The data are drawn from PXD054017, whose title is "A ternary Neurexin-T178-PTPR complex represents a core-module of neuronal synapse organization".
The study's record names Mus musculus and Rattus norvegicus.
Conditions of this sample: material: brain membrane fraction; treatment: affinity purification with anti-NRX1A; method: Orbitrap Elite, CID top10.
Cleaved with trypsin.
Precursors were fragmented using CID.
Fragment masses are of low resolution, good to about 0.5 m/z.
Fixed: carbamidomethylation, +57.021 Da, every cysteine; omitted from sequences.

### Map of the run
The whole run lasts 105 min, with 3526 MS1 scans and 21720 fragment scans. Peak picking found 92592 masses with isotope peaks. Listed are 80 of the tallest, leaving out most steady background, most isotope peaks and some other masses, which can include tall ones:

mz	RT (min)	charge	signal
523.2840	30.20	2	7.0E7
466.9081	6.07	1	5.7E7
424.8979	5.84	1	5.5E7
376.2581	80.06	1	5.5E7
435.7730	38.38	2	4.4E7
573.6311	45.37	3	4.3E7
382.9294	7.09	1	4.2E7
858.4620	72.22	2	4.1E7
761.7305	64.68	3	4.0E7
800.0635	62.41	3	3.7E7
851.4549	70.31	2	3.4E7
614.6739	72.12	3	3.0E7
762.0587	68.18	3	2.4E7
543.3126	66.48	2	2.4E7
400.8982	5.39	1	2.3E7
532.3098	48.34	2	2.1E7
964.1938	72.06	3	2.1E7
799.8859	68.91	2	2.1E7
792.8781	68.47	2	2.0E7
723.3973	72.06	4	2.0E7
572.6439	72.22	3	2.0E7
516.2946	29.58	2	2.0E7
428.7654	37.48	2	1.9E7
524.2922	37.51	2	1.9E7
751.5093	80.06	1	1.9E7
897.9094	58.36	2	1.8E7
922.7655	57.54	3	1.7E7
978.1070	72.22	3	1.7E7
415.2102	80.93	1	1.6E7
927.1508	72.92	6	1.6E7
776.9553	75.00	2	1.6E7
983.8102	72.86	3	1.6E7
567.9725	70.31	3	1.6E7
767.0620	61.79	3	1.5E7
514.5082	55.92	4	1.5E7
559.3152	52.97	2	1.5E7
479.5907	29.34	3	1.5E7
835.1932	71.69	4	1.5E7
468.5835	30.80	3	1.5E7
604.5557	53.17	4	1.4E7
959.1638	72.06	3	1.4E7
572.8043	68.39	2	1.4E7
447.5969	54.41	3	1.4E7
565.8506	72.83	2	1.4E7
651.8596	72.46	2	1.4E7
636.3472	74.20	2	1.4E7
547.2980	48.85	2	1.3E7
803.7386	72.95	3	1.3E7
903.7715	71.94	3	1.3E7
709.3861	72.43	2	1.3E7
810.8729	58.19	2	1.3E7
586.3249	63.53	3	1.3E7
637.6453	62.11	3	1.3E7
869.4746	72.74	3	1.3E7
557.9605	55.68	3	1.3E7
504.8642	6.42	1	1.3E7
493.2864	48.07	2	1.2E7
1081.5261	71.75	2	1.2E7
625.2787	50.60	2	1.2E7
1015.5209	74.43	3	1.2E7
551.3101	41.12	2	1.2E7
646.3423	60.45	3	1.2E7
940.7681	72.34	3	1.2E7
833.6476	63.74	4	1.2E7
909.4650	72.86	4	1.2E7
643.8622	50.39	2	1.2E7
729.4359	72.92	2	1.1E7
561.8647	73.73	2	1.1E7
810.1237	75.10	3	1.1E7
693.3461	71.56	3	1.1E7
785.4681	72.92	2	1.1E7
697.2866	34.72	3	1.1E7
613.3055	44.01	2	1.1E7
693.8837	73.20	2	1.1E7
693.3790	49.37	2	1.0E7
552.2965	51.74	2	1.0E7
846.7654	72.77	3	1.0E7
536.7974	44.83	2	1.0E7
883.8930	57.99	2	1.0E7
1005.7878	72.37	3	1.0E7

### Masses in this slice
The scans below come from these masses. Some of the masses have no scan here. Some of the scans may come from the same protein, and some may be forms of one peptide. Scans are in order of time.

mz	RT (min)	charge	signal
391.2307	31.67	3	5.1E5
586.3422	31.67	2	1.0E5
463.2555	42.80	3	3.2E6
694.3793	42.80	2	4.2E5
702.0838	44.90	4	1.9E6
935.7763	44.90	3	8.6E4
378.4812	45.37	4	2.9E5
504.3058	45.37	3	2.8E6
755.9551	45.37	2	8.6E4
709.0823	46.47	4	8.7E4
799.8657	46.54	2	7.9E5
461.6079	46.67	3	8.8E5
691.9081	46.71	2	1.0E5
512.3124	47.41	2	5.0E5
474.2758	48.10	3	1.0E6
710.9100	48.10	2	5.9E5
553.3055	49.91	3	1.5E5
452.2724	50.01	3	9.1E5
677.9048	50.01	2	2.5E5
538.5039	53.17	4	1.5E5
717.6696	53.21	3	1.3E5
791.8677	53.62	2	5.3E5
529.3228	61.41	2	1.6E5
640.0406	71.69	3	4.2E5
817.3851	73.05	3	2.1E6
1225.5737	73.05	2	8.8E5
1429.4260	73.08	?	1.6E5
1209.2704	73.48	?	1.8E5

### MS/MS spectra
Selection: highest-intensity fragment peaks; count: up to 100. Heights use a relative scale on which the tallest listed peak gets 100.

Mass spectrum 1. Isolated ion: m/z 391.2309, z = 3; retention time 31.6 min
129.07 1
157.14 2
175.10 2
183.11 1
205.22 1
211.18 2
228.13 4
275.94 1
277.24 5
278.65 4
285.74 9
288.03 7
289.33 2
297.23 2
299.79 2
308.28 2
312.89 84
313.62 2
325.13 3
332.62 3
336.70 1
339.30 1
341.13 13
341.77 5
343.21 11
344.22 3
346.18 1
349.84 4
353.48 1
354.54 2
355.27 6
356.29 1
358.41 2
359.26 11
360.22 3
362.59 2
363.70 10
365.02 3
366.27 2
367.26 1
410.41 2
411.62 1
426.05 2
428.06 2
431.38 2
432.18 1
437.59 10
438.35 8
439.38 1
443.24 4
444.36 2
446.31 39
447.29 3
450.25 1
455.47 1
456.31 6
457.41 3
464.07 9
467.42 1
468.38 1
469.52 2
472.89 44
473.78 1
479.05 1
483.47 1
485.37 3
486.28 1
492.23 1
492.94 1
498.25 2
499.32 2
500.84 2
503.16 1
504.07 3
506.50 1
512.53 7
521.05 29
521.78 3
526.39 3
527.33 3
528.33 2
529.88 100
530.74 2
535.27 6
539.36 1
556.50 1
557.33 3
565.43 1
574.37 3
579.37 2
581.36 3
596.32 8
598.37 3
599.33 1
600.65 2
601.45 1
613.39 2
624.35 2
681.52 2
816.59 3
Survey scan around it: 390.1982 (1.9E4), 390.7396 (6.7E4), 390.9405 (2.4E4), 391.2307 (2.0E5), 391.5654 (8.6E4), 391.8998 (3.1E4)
Peptide call: INKEIQSALR
Conf.: 99%
Other candidates: none in contention
Protein: UPF0606 protein KIAA1549 (Kiaa1549, Q68FD9)
Ions assigned: 359.26 -> y3, 446.31 -> y4, 574.37 -> y5, 816.59 -> y7, 472.89 -> y8++, 529.88 -> y9++, 228.13 -> b2, 485.37 -> b4, 598.37 -> b5, 363.70 -> b6++, 341.13 -> y3-H2O, 464.07 -> y8-H2O++, 521.05 -> y9-H2O++, 360.22 -> y3 iso1, 447.29 -> y4 iso1, 599.33 -> b5 iso1

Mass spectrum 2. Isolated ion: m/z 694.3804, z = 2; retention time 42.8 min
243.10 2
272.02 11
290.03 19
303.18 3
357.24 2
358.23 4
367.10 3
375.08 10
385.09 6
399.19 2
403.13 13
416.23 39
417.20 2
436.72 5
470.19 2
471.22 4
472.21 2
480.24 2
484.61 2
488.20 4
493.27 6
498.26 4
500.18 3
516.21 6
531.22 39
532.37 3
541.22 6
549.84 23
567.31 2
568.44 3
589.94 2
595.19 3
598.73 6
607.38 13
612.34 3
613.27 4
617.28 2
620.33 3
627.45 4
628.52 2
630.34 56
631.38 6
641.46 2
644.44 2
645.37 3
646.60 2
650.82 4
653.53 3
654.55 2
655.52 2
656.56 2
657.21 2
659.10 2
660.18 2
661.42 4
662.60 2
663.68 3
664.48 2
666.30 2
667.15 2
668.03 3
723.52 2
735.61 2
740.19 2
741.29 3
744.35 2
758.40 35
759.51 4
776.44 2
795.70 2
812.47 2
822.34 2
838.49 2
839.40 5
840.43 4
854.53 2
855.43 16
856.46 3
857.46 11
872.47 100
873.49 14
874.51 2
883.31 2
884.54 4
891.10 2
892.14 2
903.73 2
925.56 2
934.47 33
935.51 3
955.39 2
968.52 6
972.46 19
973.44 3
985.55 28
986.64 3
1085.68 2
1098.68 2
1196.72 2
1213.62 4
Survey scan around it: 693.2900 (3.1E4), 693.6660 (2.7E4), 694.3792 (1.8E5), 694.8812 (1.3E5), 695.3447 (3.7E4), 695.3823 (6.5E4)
Peptide call: SSDLINKVDLQR
Conf.: 99%
Other candidates: none in contention
Protein: UPF0606 protein KIAA1549 (Kiaa1549, Q68FD9)
Ions assigned: 303.18 -> y2, 416.23 -> y3, 531.22 -> y4, 630.34 -> y5, 758.40 -> y6, 872.47 -> y7, 436.72 -> y7++, 985.55 -> y8, 493.27 -> y8++, 1098.68 -> y9, 549.84 -> y9++, 290.03 -> b3, 403.13 -> b4, 516.21 -> b5, 857.46 -> b8, 972.46 -> b9, 1085.68 -> b10, 855.43 -> y7-NH3, 968.52 -> y8-NH3, 272.02 -> b3-H2O, 385.09 -> b4-H2O, 498.26 -> b5-H2O, 839.40 -> b8-H2O, 955.39 -> b9-NH3, 375.08 -> a4, 488.20 -> a5, 607.38 -> y10++ or b11++, 417.20 -> y3 iso1, 532.37 -> y4 iso1, 631.38 -> y5 iso1, 759.51 -> y6 iso1, 856.46 -> y7-NH3 iso1, 873.49 -> y7 iso1, 973.44 -> b9 iso1, 986.64 -> y8 iso1

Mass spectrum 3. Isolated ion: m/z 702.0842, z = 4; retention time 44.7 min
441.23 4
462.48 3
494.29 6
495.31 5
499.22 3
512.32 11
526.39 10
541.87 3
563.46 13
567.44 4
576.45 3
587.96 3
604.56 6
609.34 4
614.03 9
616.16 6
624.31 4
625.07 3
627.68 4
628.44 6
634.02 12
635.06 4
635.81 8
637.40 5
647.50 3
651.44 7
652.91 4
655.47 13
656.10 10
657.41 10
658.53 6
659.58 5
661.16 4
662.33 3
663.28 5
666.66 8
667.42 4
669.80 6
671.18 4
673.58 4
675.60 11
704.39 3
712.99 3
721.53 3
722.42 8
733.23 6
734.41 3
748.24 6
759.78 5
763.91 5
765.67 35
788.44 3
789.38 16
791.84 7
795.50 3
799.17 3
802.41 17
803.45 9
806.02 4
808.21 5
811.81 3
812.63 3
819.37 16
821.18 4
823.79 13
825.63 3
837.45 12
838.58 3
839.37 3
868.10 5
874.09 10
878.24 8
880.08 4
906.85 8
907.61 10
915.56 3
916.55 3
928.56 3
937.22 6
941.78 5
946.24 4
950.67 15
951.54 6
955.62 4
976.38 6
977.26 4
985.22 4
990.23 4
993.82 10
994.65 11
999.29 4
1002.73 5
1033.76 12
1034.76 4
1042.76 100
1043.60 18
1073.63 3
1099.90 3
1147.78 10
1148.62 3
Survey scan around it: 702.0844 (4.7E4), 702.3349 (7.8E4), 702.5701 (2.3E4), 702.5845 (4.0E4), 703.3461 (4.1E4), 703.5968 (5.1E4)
Peptide call: APQSGAPLPSSGNEQHSSASIFEHVDR
Conf.: 99%
Other candidates: none in contention
Protein: UPF0606 protein KIAA1549 (Kiaa1549, Q68FD9)
Ions assigned: 526.39 -> y4, 655.47 -> y5, 802.41 -> y6, 915.56 -> y7, 1073.63 -> y9, 950.67 -> y17++, 1042.76 -> y19++, 1147.78 -> y21++, 765.67 -> y21+++, 789.38 -> y22+++, 837.45 -> y24+++, 441.23 -> b5, 512.32 -> b6, 609.34 -> b7, 722.42 -> b8, 819.37 -> b9, 823.79 -> b17++, 1033.76 -> y19-H2O++ or b12-NH3, 803.45 -> y6 iso1

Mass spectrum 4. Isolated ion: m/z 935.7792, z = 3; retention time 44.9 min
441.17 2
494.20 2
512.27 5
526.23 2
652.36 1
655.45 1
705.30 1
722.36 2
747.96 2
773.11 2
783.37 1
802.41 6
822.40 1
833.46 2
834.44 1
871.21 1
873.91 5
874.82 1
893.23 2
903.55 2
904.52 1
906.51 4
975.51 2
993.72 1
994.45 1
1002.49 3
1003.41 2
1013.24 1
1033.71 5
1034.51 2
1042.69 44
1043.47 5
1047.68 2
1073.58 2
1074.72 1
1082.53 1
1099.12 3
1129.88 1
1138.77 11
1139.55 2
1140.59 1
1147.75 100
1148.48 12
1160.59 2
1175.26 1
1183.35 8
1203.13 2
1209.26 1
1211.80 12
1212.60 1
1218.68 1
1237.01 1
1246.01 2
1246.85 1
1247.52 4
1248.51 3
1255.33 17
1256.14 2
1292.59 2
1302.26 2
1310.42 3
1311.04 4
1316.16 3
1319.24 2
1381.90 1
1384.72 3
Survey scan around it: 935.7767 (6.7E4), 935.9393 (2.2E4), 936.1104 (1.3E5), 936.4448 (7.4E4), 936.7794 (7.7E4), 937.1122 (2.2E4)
The same neutral mass as scan 3, in a different charge state and at about the same time. Shared peaks include that scan's b6, y4, y19++ and y21++.
Peptide call: APQSGAPLPSSGNEQHSSASIFEHVDR
Conf.: 99%
Other candidates: none in contention
Protein: UPF0606 protein KIAA1549 (Kiaa1549, Q68FD9)
Ions assigned: 526.23 -> y4, 1160.59 -> y10, 1247.52 -> y11, 1384.72 -> y12, 1042.69 -> y19++, 1099.12 -> y20++, 1147.75 -> y21++, 1183.35 -> y22++, 1211.80 -> y23++, 1255.33 -> y24++, 512.27 -> b6, 906.51 -> b10, 1316.16 -> b26++, 747.96 -> y13-H2O++, 1138.77 -> y21-H2O++, 1248.51 -> y11 iso1

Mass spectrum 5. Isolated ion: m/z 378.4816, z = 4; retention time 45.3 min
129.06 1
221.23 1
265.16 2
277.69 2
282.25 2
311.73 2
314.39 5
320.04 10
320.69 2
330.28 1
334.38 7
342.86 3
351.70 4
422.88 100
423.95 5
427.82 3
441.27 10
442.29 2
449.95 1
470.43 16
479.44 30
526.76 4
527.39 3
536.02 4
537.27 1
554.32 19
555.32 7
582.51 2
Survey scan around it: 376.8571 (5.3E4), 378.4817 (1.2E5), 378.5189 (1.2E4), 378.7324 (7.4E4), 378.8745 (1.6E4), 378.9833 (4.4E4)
Peptide call: KLAQLLSEVPTRR
Conf.: 99%
Other candidates: none in contention
Protein: UPF0606 protein KIAA1549 (Kiaa1549, Q68FD9)
Ions assigned: 422.88 -> y7++, 479.44 -> y8++, 320.04 -> y8+++, 536.02 -> y9++, 441.27 -> b4, 554.32 -> b5, 334.38 -> b6++, 470.43 -> y8-H2O++, 555.32 -> b5 iso1

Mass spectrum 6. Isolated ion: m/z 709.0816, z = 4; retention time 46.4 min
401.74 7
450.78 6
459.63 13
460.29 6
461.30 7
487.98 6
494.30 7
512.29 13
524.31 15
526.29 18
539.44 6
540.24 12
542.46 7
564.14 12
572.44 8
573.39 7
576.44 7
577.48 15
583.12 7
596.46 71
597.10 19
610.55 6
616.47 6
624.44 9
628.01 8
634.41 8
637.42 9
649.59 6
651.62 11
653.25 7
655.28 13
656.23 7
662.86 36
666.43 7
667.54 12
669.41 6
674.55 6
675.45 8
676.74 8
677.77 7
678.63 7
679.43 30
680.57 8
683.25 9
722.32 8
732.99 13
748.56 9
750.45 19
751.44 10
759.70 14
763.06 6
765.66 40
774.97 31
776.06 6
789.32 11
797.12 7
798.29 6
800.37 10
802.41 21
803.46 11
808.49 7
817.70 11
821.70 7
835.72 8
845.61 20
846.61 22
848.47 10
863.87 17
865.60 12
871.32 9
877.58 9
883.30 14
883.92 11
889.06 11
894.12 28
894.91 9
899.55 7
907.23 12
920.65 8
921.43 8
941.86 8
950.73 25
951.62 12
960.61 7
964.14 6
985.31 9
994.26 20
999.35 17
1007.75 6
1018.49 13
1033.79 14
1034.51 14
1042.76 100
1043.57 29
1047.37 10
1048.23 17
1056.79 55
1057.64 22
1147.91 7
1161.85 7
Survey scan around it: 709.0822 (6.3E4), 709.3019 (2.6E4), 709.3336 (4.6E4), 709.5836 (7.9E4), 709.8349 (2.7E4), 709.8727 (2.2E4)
Peptide call: [Formyl]-APQSGAPLPSSGNEQHSSASIFEHVDR
Conf.: 25%
Other candidates: APQS[Formyl]GAPLPSSGNEQHSSASIFEHVDR (20%); APQSGAPLPS[Formyl]SGNEQHSSASIFEHVDR (15%); APQSGAPLPSS[Formyl]GNEQHSSASIFEHVDR (10%)
The fragments leave the site open.
Protein: UPF0606 protein KIAA1549 (Kiaa1549, Q68FD9), if the peptide is right
Ions assigned (top candidate): 526.29 -> y4, 655.28 -> y5, 802.41 -> y6, 907.23 -> y16++, 950.73 -> y17++, 994.26 -> y18++, 1042.76 -> y19++, 765.66 -> y21+++, 540.24 -> b6, 750.45 -> b8, 596.46 -> b13++, 637.42 -> b7 or y5-H2O, 656.23 -> y5 iso1, 751.44 -> b8 iso1, 803.46 -> y6 iso1

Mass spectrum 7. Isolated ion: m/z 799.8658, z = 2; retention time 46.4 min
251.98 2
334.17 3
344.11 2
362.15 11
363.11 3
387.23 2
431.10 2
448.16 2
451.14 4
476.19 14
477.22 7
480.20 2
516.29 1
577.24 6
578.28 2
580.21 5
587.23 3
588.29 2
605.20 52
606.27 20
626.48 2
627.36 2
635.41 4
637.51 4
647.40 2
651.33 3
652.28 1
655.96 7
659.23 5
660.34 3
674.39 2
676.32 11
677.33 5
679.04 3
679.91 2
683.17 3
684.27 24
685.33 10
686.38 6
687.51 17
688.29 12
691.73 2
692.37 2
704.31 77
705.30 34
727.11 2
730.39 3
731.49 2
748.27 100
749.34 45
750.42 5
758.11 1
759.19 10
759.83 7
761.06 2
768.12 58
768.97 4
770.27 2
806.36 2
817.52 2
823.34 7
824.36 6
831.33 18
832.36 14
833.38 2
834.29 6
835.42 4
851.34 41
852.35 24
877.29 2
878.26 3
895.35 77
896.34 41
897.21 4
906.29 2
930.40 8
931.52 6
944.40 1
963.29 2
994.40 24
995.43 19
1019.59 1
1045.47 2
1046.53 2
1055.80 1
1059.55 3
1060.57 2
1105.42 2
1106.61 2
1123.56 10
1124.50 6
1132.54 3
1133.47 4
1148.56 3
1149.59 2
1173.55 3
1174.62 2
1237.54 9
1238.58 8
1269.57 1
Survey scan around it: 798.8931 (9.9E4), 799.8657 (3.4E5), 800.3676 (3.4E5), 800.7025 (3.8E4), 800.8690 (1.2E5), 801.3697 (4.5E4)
Peptide call: [Gln->pyro-Glu]-QLHNEVFPAEM[Oxidation]ER
Conf.: 99%
Other candidates: none in contention
Protein: UPF0606 protein KIAA1549 (Kiaa1549, Q68FD9)
Ions assigned: 451.14 -> y3, 580.21 -> y4, 651.33 -> y5, 748.27 -> y6, 895.35 -> y7, 994.40 -> y8, 1123.56 -> y9, 1237.54 -> y10, 362.15 -> b3, 476.19 -> b4, 605.20 -> b5, 704.31 -> b6, 851.34 -> b7, 1148.56 -> b10, 877.29 -> y7-H2O, 878.26 -> y7-NH3, 587.23 -> b5-H2O, 834.29 -> b7-NH3, 930.40 -> b8-H2O, 334.17 -> a3, 577.24 -> a5, 676.32 -> a6, 823.34 -> a7, 363.11 -> b3 iso1, 606.27 -> b5 iso1, 652.28 -> y5 iso1, 705.30 -> b6 iso1, 749.34 -> y6 iso1, 835.42 -> b7-NH3 iso1, 852.35 -> b7 iso1, 896.34 -> y7 iso1, 1124.50 -> y9 iso1, 1149.59 -> b10 iso1, 1238.58 -> y10 iso1

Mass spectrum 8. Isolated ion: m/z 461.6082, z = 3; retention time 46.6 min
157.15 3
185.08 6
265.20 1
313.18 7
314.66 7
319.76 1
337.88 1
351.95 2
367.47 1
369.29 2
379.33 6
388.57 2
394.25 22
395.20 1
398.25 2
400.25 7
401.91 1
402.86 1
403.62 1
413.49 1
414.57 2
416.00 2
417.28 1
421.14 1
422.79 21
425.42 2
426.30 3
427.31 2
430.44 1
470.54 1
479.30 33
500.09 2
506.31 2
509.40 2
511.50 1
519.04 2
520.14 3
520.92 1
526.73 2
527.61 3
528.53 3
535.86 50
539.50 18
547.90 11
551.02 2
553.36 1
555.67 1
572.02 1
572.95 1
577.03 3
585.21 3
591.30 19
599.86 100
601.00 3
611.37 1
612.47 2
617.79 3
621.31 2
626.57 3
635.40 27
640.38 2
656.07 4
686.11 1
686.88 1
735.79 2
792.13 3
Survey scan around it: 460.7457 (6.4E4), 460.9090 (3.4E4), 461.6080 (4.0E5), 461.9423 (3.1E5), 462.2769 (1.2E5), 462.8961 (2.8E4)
Against scan 5, this peptide measures about 128.09 Da lighter. Shared peaks include scan 5's y7++, y8++ and y9++. Shifted by that mass: scan 5's b5 to 426.30 (b4 here).
Peptide call: LAQLLSEVPTRR
Conf.: 99%
Other candidates: none in contention
Protein: UPF0606 protein KIAA1549 (Kiaa1549, Q68FD9)
Ions assigned: 379.33 -> y6++, 422.79 -> y7++, 479.30 -> y8++, 535.86 -> y9++, 599.86 -> y10++, 635.40 -> y11++, 185.08 -> b2, 426.30 -> b4, 539.50 -> b5, 394.25 -> y10-H2O+++, 591.30 -> y10-NH3++ or y10-H2O++

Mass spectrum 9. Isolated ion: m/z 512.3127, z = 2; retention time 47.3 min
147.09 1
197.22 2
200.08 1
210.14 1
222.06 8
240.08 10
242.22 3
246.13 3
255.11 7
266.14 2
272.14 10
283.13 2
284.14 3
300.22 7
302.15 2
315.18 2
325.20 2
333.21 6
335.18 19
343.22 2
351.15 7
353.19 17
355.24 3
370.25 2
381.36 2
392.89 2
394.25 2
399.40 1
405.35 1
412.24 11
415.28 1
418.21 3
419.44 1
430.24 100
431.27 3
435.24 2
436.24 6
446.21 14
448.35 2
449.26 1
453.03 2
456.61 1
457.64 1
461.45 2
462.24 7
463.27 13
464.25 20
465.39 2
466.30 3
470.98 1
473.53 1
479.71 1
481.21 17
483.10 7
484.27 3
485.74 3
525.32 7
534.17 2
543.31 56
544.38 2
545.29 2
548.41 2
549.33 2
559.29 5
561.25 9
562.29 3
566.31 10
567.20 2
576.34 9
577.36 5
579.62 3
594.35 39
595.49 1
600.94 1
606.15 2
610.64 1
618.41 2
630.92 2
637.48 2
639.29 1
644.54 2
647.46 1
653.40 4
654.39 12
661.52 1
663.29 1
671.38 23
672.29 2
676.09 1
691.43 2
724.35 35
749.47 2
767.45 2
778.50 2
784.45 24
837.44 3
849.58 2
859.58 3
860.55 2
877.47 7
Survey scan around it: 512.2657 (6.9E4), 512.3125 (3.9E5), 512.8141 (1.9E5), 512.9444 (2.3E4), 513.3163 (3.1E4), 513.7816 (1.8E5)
Peptide call: [Gln->pyro-Glu]-QKLQIPSVK
Conf.: 99%
Other candidates: none in contention
Protein: UPF0606 protein KIAA1549 (Kiaa1549, Q68FD9)
Ions assigned: 246.13 -> y2, 333.21 -> y3, 430.24 -> y4, 543.31 -> y5, 272.14 -> y5++, 671.38 -> y6, 784.45 -> y7, 240.08 -> b2, 353.19 -> b3, 481.21 -> b4, 594.35 -> b5, 691.43 -> b6, 877.47 -> b8, 315.18 -> y3-H2O, 412.24 -> y4-H2O, 525.32 -> y5-H2O, 653.40 -> y6-H2O, 654.39 -> y6-NH3, 222.06 -> b2-H2O, 335.18 -> b3-H2O, 463.27 -> b4-H2O, 464.25 -> b4-NH3, 576.34 -> b5-H2O, 325.20 -> a3, 566.31 -> a5, 431.27 -> y4 iso1, 465.39 -> b4-NH3 iso1, 544.38 -> y5 iso1, 595.49 -> b5 iso1, 672.29 -> y6 iso1

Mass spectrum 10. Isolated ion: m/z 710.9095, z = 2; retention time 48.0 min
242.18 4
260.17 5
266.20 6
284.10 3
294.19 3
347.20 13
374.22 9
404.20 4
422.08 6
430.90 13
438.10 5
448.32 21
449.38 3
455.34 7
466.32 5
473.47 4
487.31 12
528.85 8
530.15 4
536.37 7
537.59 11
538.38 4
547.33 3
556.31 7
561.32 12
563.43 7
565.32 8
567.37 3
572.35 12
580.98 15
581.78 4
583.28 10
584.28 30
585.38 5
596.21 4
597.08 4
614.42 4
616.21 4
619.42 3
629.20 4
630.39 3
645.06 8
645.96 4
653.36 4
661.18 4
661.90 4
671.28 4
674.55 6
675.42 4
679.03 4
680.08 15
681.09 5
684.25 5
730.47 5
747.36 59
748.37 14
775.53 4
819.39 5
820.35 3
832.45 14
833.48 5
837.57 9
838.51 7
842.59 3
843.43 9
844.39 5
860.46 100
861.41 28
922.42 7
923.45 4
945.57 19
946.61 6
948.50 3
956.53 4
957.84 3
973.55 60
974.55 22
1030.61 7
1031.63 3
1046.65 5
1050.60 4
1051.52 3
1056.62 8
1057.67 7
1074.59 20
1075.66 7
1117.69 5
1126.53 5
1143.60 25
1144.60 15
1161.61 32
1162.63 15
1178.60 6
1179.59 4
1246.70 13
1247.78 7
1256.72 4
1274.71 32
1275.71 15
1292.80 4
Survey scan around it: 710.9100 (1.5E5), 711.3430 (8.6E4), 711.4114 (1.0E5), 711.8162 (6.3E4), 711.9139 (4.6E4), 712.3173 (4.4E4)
Peptide call: RAVQEYIITSIK
Conf.: 99%
Other candidates: none in contention
Protein: UPF0606 protein KIAA1549 (Kiaa1549, Q68FD9)
Ions assigned: 260.17 -> y2, 347.20 -> y3, 448.32 -> y4, 561.32 -> y5, 837.57 -> y7, 455.34 -> b4, 584.28 -> b5, 747.36 -> b6, 374.22 -> b6++, 860.46 -> b7, 430.90 -> b7++, 973.55 -> b8, 487.31 -> b8++, 1074.59 -> b9, 1161.61 -> b10, 1274.71 -> b11, 242.18 -> y2-H2O, 948.50 -> y8-H2O, 567.37 -> b5-NH3, 843.43 -> b7-NH3, 956.53 -> b8-NH3, 1056.62 -> b9-H2O, 1143.60 -> b10-H2O, 1256.72 -> b11-H2O, 556.31 -> a5, 832.45 -> a7, 945.57 -> a8, 1246.70 -> y11-H2O or a11, 449.38 -> y4 iso1, 585.38 -> b5 iso1, 748.37 -> b6 iso1, 844.39 -> b7-NH3 iso1, 861.41 -> b7 iso1, 974.55 -> b8 iso1, 1075.66 -> b9 iso1, 1162.63 -> b10 iso1, 1275.71 -> b11 iso1

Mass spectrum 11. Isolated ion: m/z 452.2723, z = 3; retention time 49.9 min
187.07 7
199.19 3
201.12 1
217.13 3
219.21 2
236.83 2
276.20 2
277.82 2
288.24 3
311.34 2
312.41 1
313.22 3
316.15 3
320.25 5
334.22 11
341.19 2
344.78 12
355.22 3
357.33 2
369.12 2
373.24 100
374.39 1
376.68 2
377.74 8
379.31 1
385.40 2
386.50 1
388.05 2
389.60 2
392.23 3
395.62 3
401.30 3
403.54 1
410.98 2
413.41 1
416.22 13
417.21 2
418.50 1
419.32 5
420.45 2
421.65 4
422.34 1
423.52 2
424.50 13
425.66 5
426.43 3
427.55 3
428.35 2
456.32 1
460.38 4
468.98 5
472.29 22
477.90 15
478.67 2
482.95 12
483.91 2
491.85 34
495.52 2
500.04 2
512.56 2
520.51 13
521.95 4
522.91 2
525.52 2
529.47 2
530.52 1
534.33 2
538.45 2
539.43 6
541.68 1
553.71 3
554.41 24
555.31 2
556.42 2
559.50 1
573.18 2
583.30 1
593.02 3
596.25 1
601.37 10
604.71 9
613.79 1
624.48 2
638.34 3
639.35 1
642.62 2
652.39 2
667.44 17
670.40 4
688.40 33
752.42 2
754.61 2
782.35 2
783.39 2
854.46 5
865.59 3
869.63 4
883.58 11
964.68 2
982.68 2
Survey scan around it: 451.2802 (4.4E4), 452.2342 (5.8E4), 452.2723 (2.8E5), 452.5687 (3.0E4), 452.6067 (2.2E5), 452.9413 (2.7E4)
Against scan 5, this peptide measures about 156.10 Da lighter. Recurring here: scan 5's b5 and b6++. Shifted by that mass, divided by the ion's charge: scan 5's y7++ to 344.78 (y6++ here), y8++ to 401.30 (y7++ here).
Peptide call: KLAQLLSEVPTR
Conf.: 99%
Other candidates: none in contention
Protein: UPF0606 protein KIAA1549 (Kiaa1549, Q68FD9)
Ions assigned: 276.20 -> y2, 373.24 -> y3, 472.29 -> y4, 601.37 -> y5, 688.40 -> y6, 344.78 -> y6++, 401.30 -> y7++, 521.95 -> y9++, 313.22 -> b3, 554.41 -> b5, 667.44 -> b6, 334.22 -> b6++, 377.74 -> b7++, 883.58 -> b8, 982.68 -> b9, 491.85 -> b9++, 355.22 -> y3-H2O, 670.40 -> y6-H2O, 865.59 -> b8-H2O, 482.95 -> b9-H2O++, 374.39 -> y3 iso1, 555.31 -> b5 iso1

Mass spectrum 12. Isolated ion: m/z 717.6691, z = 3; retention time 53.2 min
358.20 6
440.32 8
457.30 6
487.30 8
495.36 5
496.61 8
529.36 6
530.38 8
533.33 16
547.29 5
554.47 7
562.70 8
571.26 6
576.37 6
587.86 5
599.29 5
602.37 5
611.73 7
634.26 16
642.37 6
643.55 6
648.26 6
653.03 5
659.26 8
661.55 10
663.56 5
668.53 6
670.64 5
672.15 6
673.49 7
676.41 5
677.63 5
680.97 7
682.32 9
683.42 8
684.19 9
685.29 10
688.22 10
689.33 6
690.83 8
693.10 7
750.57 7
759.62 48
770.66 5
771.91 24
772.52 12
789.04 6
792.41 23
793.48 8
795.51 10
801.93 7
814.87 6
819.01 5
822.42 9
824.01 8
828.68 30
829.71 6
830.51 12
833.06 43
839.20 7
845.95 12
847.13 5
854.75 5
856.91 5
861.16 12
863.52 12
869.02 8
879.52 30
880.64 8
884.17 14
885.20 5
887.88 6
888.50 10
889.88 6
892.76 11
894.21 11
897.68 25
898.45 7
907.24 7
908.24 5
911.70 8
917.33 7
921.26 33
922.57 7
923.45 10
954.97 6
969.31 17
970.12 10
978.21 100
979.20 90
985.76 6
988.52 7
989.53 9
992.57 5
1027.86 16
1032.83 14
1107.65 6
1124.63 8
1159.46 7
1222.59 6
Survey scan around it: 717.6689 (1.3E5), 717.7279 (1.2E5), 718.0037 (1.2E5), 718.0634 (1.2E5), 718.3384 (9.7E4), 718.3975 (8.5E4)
Peptide call: GHYEFPVVDDLSSGDTKER
Conf.: 99%
Other candidates: none in contention
Protein: UPF0606 protein KIAA1549 (Kiaa1549, Q68FD9)
Ions assigned: 533.33 -> y4, 648.26 -> y5, 792.41 -> y7, 879.52 -> y8, 440.32 -> y8++, 992.57 -> y9, 1222.59 -> y11, 661.55 -> y12++, 759.62 -> y14++, 833.06 -> y15++, 897.68 -> y16++, 358.20 -> b3, 487.30 -> b4, 634.26 -> b5, 830.51 -> b7, 1159.46 -> b10, 888.50 -> y16-H2O++, 793.48 -> y7 iso1, 880.64 -> y8 iso1

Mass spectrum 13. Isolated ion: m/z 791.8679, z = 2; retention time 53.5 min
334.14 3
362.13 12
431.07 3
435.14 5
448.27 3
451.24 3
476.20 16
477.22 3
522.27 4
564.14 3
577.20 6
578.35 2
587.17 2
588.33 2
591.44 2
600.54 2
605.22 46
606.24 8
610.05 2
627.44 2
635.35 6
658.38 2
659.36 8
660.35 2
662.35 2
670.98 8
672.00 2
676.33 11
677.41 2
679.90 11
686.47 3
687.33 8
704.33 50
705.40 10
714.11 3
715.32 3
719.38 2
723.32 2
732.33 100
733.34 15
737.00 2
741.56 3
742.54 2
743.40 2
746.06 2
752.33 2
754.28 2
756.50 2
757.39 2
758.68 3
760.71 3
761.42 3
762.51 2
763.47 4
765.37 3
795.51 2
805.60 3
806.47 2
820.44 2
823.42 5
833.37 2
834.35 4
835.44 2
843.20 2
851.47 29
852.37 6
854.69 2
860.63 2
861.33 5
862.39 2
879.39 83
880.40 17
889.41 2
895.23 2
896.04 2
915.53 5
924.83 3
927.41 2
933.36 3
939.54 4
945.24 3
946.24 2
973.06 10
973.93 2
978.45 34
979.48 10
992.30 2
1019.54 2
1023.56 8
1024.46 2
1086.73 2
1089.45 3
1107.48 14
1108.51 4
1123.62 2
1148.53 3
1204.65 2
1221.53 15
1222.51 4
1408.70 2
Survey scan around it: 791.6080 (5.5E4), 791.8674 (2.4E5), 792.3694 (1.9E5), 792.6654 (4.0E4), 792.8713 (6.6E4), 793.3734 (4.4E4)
Relative to scan 7, the neutral mass is about 16.00 Da lighter. Recurring here: that scan's b3, b4, b5, b6, b7 and b10. Moved by the same mass: that scan's y3 to 435.14, y4 to 564.14, y5 to 635.35, y6 to 732.33, y7 to 879.39.
Peptide call: [Gln->pyro-Glu]-QLHNEVFPAEMER
Conf.: 99%
Other candidates: none in contention
Protein: UPF0606 protein KIAA1549 (Kiaa1549, Q68FD9)
Ions assigned: 435.14 -> y3, 564.14 -> y4, 635.35 -> y5, 732.33 -> y6, 879.39 -> y7, 978.45 -> y8, 1107.48 -> y9, 1221.53 -> y10, 679.90 -> y11++, 362.13 -> b3, 476.20 -> b4, 605.22 -> b5, 704.33 -> b6, 851.47 -> b7, 1148.53 -> b10, 861.33 -> y7-H2O, 1089.45 -> y9-H2O, 670.98 -> y11-H2O++, 587.17 -> b5-H2O, 687.33 -> b6-NH3, 834.35 -> b7-NH3, 334.14 -> a3, 448.27 -> a4, 577.20 -> a5, 676.33 -> a6, 823.42 -> a7, 477.22 -> b4 iso1, 606.24 -> b5 iso1, 705.40 -> b6 iso1, 733.34 -> y6 iso1, 835.44 -> b7-NH3 iso1, 852.37 -> b7 iso1, 880.40 -> y7 iso1, 979.48 -> y8 iso1, 1108.51 -> y9 iso1, 1222.51 -> y10 iso1

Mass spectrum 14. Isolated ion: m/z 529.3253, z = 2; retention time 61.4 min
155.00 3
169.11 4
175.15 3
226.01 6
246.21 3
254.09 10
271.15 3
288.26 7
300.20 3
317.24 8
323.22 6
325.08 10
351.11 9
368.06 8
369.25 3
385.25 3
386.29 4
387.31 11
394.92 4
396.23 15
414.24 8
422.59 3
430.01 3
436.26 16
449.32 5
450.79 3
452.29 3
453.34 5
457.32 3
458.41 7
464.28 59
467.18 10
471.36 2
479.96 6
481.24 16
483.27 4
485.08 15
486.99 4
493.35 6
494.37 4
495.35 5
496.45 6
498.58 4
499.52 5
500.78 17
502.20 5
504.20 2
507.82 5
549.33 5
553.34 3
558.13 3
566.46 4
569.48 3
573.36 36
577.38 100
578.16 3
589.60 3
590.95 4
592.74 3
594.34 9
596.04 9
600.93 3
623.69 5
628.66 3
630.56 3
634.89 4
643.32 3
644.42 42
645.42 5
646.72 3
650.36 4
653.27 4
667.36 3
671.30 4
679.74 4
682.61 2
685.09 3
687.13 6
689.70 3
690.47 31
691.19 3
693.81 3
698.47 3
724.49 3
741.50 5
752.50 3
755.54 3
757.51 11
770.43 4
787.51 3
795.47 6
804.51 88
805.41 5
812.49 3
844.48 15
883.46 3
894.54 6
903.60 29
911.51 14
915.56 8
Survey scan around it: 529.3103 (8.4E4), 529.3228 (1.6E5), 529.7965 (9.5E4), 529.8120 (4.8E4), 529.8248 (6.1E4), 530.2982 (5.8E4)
Peptide call: GPVNIIFAVK
Conf.: 99%
Other candidates: none in contention
Protein: UPF0606 protein KIAA1549 (Kiaa1549, Q68FD9)
Ions assigned: 246.21 -> y2, 317.24 -> y3, 464.28 -> y4, 577.38 -> y5, 690.47 -> y6, 804.51 -> y7, 903.60 -> y8, 500.78 -> y9++, 155.00 -> b2, 254.09 -> b3, 481.24 -> b5, 594.34 -> b6, 741.50 -> b7, 812.49 -> b8, 911.51 -> b9, 300.20 -> y3-NH3, 351.11 -> b4-NH3, 795.47 -> b8-NH3, 894.54 -> b9-NH3, 805.41 -> y7 iso1

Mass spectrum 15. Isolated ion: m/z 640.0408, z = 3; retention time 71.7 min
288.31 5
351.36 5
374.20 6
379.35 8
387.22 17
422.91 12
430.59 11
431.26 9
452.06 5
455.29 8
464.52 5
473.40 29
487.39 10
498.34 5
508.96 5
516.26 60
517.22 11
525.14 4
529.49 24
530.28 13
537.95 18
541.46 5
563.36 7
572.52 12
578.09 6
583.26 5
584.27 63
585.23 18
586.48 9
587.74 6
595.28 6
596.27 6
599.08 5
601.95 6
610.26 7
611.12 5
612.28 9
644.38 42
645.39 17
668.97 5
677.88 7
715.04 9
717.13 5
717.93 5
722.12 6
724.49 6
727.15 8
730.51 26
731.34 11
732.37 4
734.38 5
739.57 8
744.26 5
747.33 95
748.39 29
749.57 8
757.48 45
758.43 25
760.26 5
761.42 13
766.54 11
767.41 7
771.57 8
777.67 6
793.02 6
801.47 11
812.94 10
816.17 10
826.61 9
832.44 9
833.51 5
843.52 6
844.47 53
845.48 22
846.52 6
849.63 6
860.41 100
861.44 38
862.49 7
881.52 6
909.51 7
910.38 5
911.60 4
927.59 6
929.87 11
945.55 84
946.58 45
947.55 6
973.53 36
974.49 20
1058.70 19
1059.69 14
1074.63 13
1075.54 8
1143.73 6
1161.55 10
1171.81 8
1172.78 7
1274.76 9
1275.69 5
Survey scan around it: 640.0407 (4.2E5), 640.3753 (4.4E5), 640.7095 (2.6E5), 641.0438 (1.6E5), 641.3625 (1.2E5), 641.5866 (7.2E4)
Against scan 10, the neutral mass is about 497.30 Da heavier. The peaks in common include that scan's b6, b6++, b7, b8, b8++, b9, b10 and b11. Moved by the same mass: that scan's y2 to 757.48 (y6 here), y3 to 844.47 (y7 here), y4 to 945.55 (y8 here), y5 to 1058.70 (y9 here).
Peptide call: RAVQEYIITSIKEVLR
Conf.: 99%
Other candidates: none in contention
Protein: UPF0606 protein KIAA1549 (Kiaa1549, Q68FD9)
Ions assigned: 387.22 -> y3, 516.26 -> y4, 644.38 -> y5, 757.48 -> y6, 844.47 -> y7, 422.91 -> y7++, 945.55 -> y8, 473.40 -> y8++, 1058.70 -> y9, 1171.81 -> y10, 586.48 -> y10++, 881.52 -> y15++, 455.29 -> b4, 584.27 -> b5, 747.33 -> b6, 374.20 -> b6++, 860.41 -> b7, 973.53 -> b8, 487.39 -> b8++, 1074.63 -> b9, 537.95 -> b9++, 1161.55 -> b10, 1274.76 -> b11, 766.54 -> b13++, 816.17 -> b14++, 498.34 -> y4-H2O, 832.44 -> a7, 517.22 -> y4 iso1, 585.23 -> b5 iso1, 645.39 -> y5 iso1, 748.39 -> b6 iso1, 758.43 -> y6 iso1, 845.48 -> y7 iso1, 861.44 -> b7 iso1, 946.58 -> y8 iso1, 974.49 -> b8 iso1, 1059.69 -> y9 iso1, 1075.54 -> b9 iso1, 1172.78 -> y10 iso1, 1275.69 -> b11 iso1

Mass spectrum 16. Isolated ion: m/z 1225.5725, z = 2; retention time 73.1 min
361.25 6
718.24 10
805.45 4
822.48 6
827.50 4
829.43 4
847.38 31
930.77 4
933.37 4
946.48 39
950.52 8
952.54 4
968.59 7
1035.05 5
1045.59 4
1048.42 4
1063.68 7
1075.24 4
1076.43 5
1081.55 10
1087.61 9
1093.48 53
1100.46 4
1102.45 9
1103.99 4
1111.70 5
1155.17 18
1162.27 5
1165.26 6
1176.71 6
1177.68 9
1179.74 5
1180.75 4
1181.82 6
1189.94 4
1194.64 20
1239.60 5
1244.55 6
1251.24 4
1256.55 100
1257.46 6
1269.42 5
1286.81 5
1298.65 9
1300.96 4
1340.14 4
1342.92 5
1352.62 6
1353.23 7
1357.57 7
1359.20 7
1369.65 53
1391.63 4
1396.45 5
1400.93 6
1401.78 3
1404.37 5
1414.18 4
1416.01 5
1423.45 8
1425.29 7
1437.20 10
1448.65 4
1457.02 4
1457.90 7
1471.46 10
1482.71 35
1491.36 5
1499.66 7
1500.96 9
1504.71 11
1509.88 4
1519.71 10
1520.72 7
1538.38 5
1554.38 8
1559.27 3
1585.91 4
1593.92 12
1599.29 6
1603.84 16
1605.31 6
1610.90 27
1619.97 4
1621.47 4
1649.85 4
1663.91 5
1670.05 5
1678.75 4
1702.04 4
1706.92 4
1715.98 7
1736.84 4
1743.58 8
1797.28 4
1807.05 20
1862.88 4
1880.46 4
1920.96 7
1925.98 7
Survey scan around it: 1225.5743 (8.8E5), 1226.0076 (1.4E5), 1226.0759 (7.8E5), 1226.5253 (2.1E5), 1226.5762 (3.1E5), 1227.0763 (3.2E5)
Peptide call: LEGDDNPVQLIYFVENQDGER
Conf.: 99%
Other candidates: none in contention
Protein: UPF0606 protein KIAA1549 (Kiaa1549, Q68FD9)
Ions assigned: 361.25 -> y3, 718.24 -> y6, 847.38 -> y7, 946.48 -> y8, 1093.48 -> y9, 1256.55 -> y10, 1369.65 -> y11, 1482.71 -> y12, 1610.90 -> y13, 1807.05 -> y15, 1920.96 -> y16, 968.59 -> b9, 1081.55 -> b10, 1194.64 -> b11, 1357.57 -> b12, 1504.71 -> b13, 1603.84 -> b14, 829.43 -> y7-H2O, 1239.60 -> y10-NH3, 1352.62 -> y11-NH3, 822.48 -> b8-H2O, 950.52 -> b9-H2O, 1177.68 -> b11-NH3, 1585.91 -> b14-H2O, 1257.46 -> y10 iso1

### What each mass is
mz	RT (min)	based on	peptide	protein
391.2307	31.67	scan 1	INKEIQSALR	Kiaa1549
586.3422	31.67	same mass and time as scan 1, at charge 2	INKEIQSALR	Kiaa1549
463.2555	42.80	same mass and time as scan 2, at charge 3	SSDLINKVDLQR	Kiaa1549
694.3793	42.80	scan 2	SSDLINKVDLQR	Kiaa1549
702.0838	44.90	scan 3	APQSGAPLPSSGNEQHSSASIFEHVDR	Kiaa1549
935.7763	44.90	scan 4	APQSGAPLPSSGNEQHSSASIFEHVDR	Kiaa1549
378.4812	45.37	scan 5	KLAQLLSEVPTRR	Kiaa1549
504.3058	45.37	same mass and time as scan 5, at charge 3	KLAQLLSEVPTRR	Kiaa1549
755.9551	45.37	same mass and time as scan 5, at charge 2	KLAQLLSEVPTRR	Kiaa1549
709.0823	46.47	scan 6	[Formyl]-APQSGAPLPSSGNEQHSSASIFEHVDR (only a guess)	Kiaa1549, if the peptide is right
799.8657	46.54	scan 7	[Gln->pyro-Glu]-QLHNEVFPAEM[Oxidation]ER	Kiaa1549
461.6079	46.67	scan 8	LAQLLSEVPTRR	Kiaa1549
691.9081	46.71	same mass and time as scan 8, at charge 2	LAQLLSEVPTRR	Kiaa1549
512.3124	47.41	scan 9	[Gln->pyro-Glu]-QKLQIPSVK	Kiaa1549
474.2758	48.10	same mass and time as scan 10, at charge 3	RAVQEYIITSIK	Kiaa1549
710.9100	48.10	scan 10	RAVQEYIITSIK	Kiaa1549
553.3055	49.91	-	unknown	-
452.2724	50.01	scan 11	KLAQLLSEVPTR	Kiaa1549
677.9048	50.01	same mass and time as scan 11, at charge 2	KLAQLLSEVPTR	Kiaa1549
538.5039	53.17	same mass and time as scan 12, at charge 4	GHYEFPVVDDLSSGDTKER	Kiaa1549
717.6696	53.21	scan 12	GHYEFPVVDDLSSGDTKER	Kiaa1549
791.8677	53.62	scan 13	[Gln->pyro-Glu]-QLHNEVFPAEMER	Kiaa1549
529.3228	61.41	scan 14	GPVNIIFAVK	Kiaa1549
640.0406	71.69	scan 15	RAVQEYIITSIKEVLR	Kiaa1549
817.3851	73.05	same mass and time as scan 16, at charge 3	LEGDDNPVQLIYFVENQDGER	Kiaa1549
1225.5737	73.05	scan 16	LEGDDNPVQLIYFVENQDGER	Kiaa1549
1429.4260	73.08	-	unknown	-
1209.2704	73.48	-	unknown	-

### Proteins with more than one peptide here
- Scans 1, 2, 3, 4, 5, 7, 8, 9, 10, 11, 12, 13, 14, 15 and 16: 13 peptides of UPF0606 protein KIAA1549 (Kiaa1549, Q68FD9). These scans cover residues 954-969, 1097-1106, 1171-1196, 1219-1239, 1245-1256, 1332-1340, 1434-1460, 1503-1512 and 1532-1550 of its 1940 residues. Scan 6 may belong here too.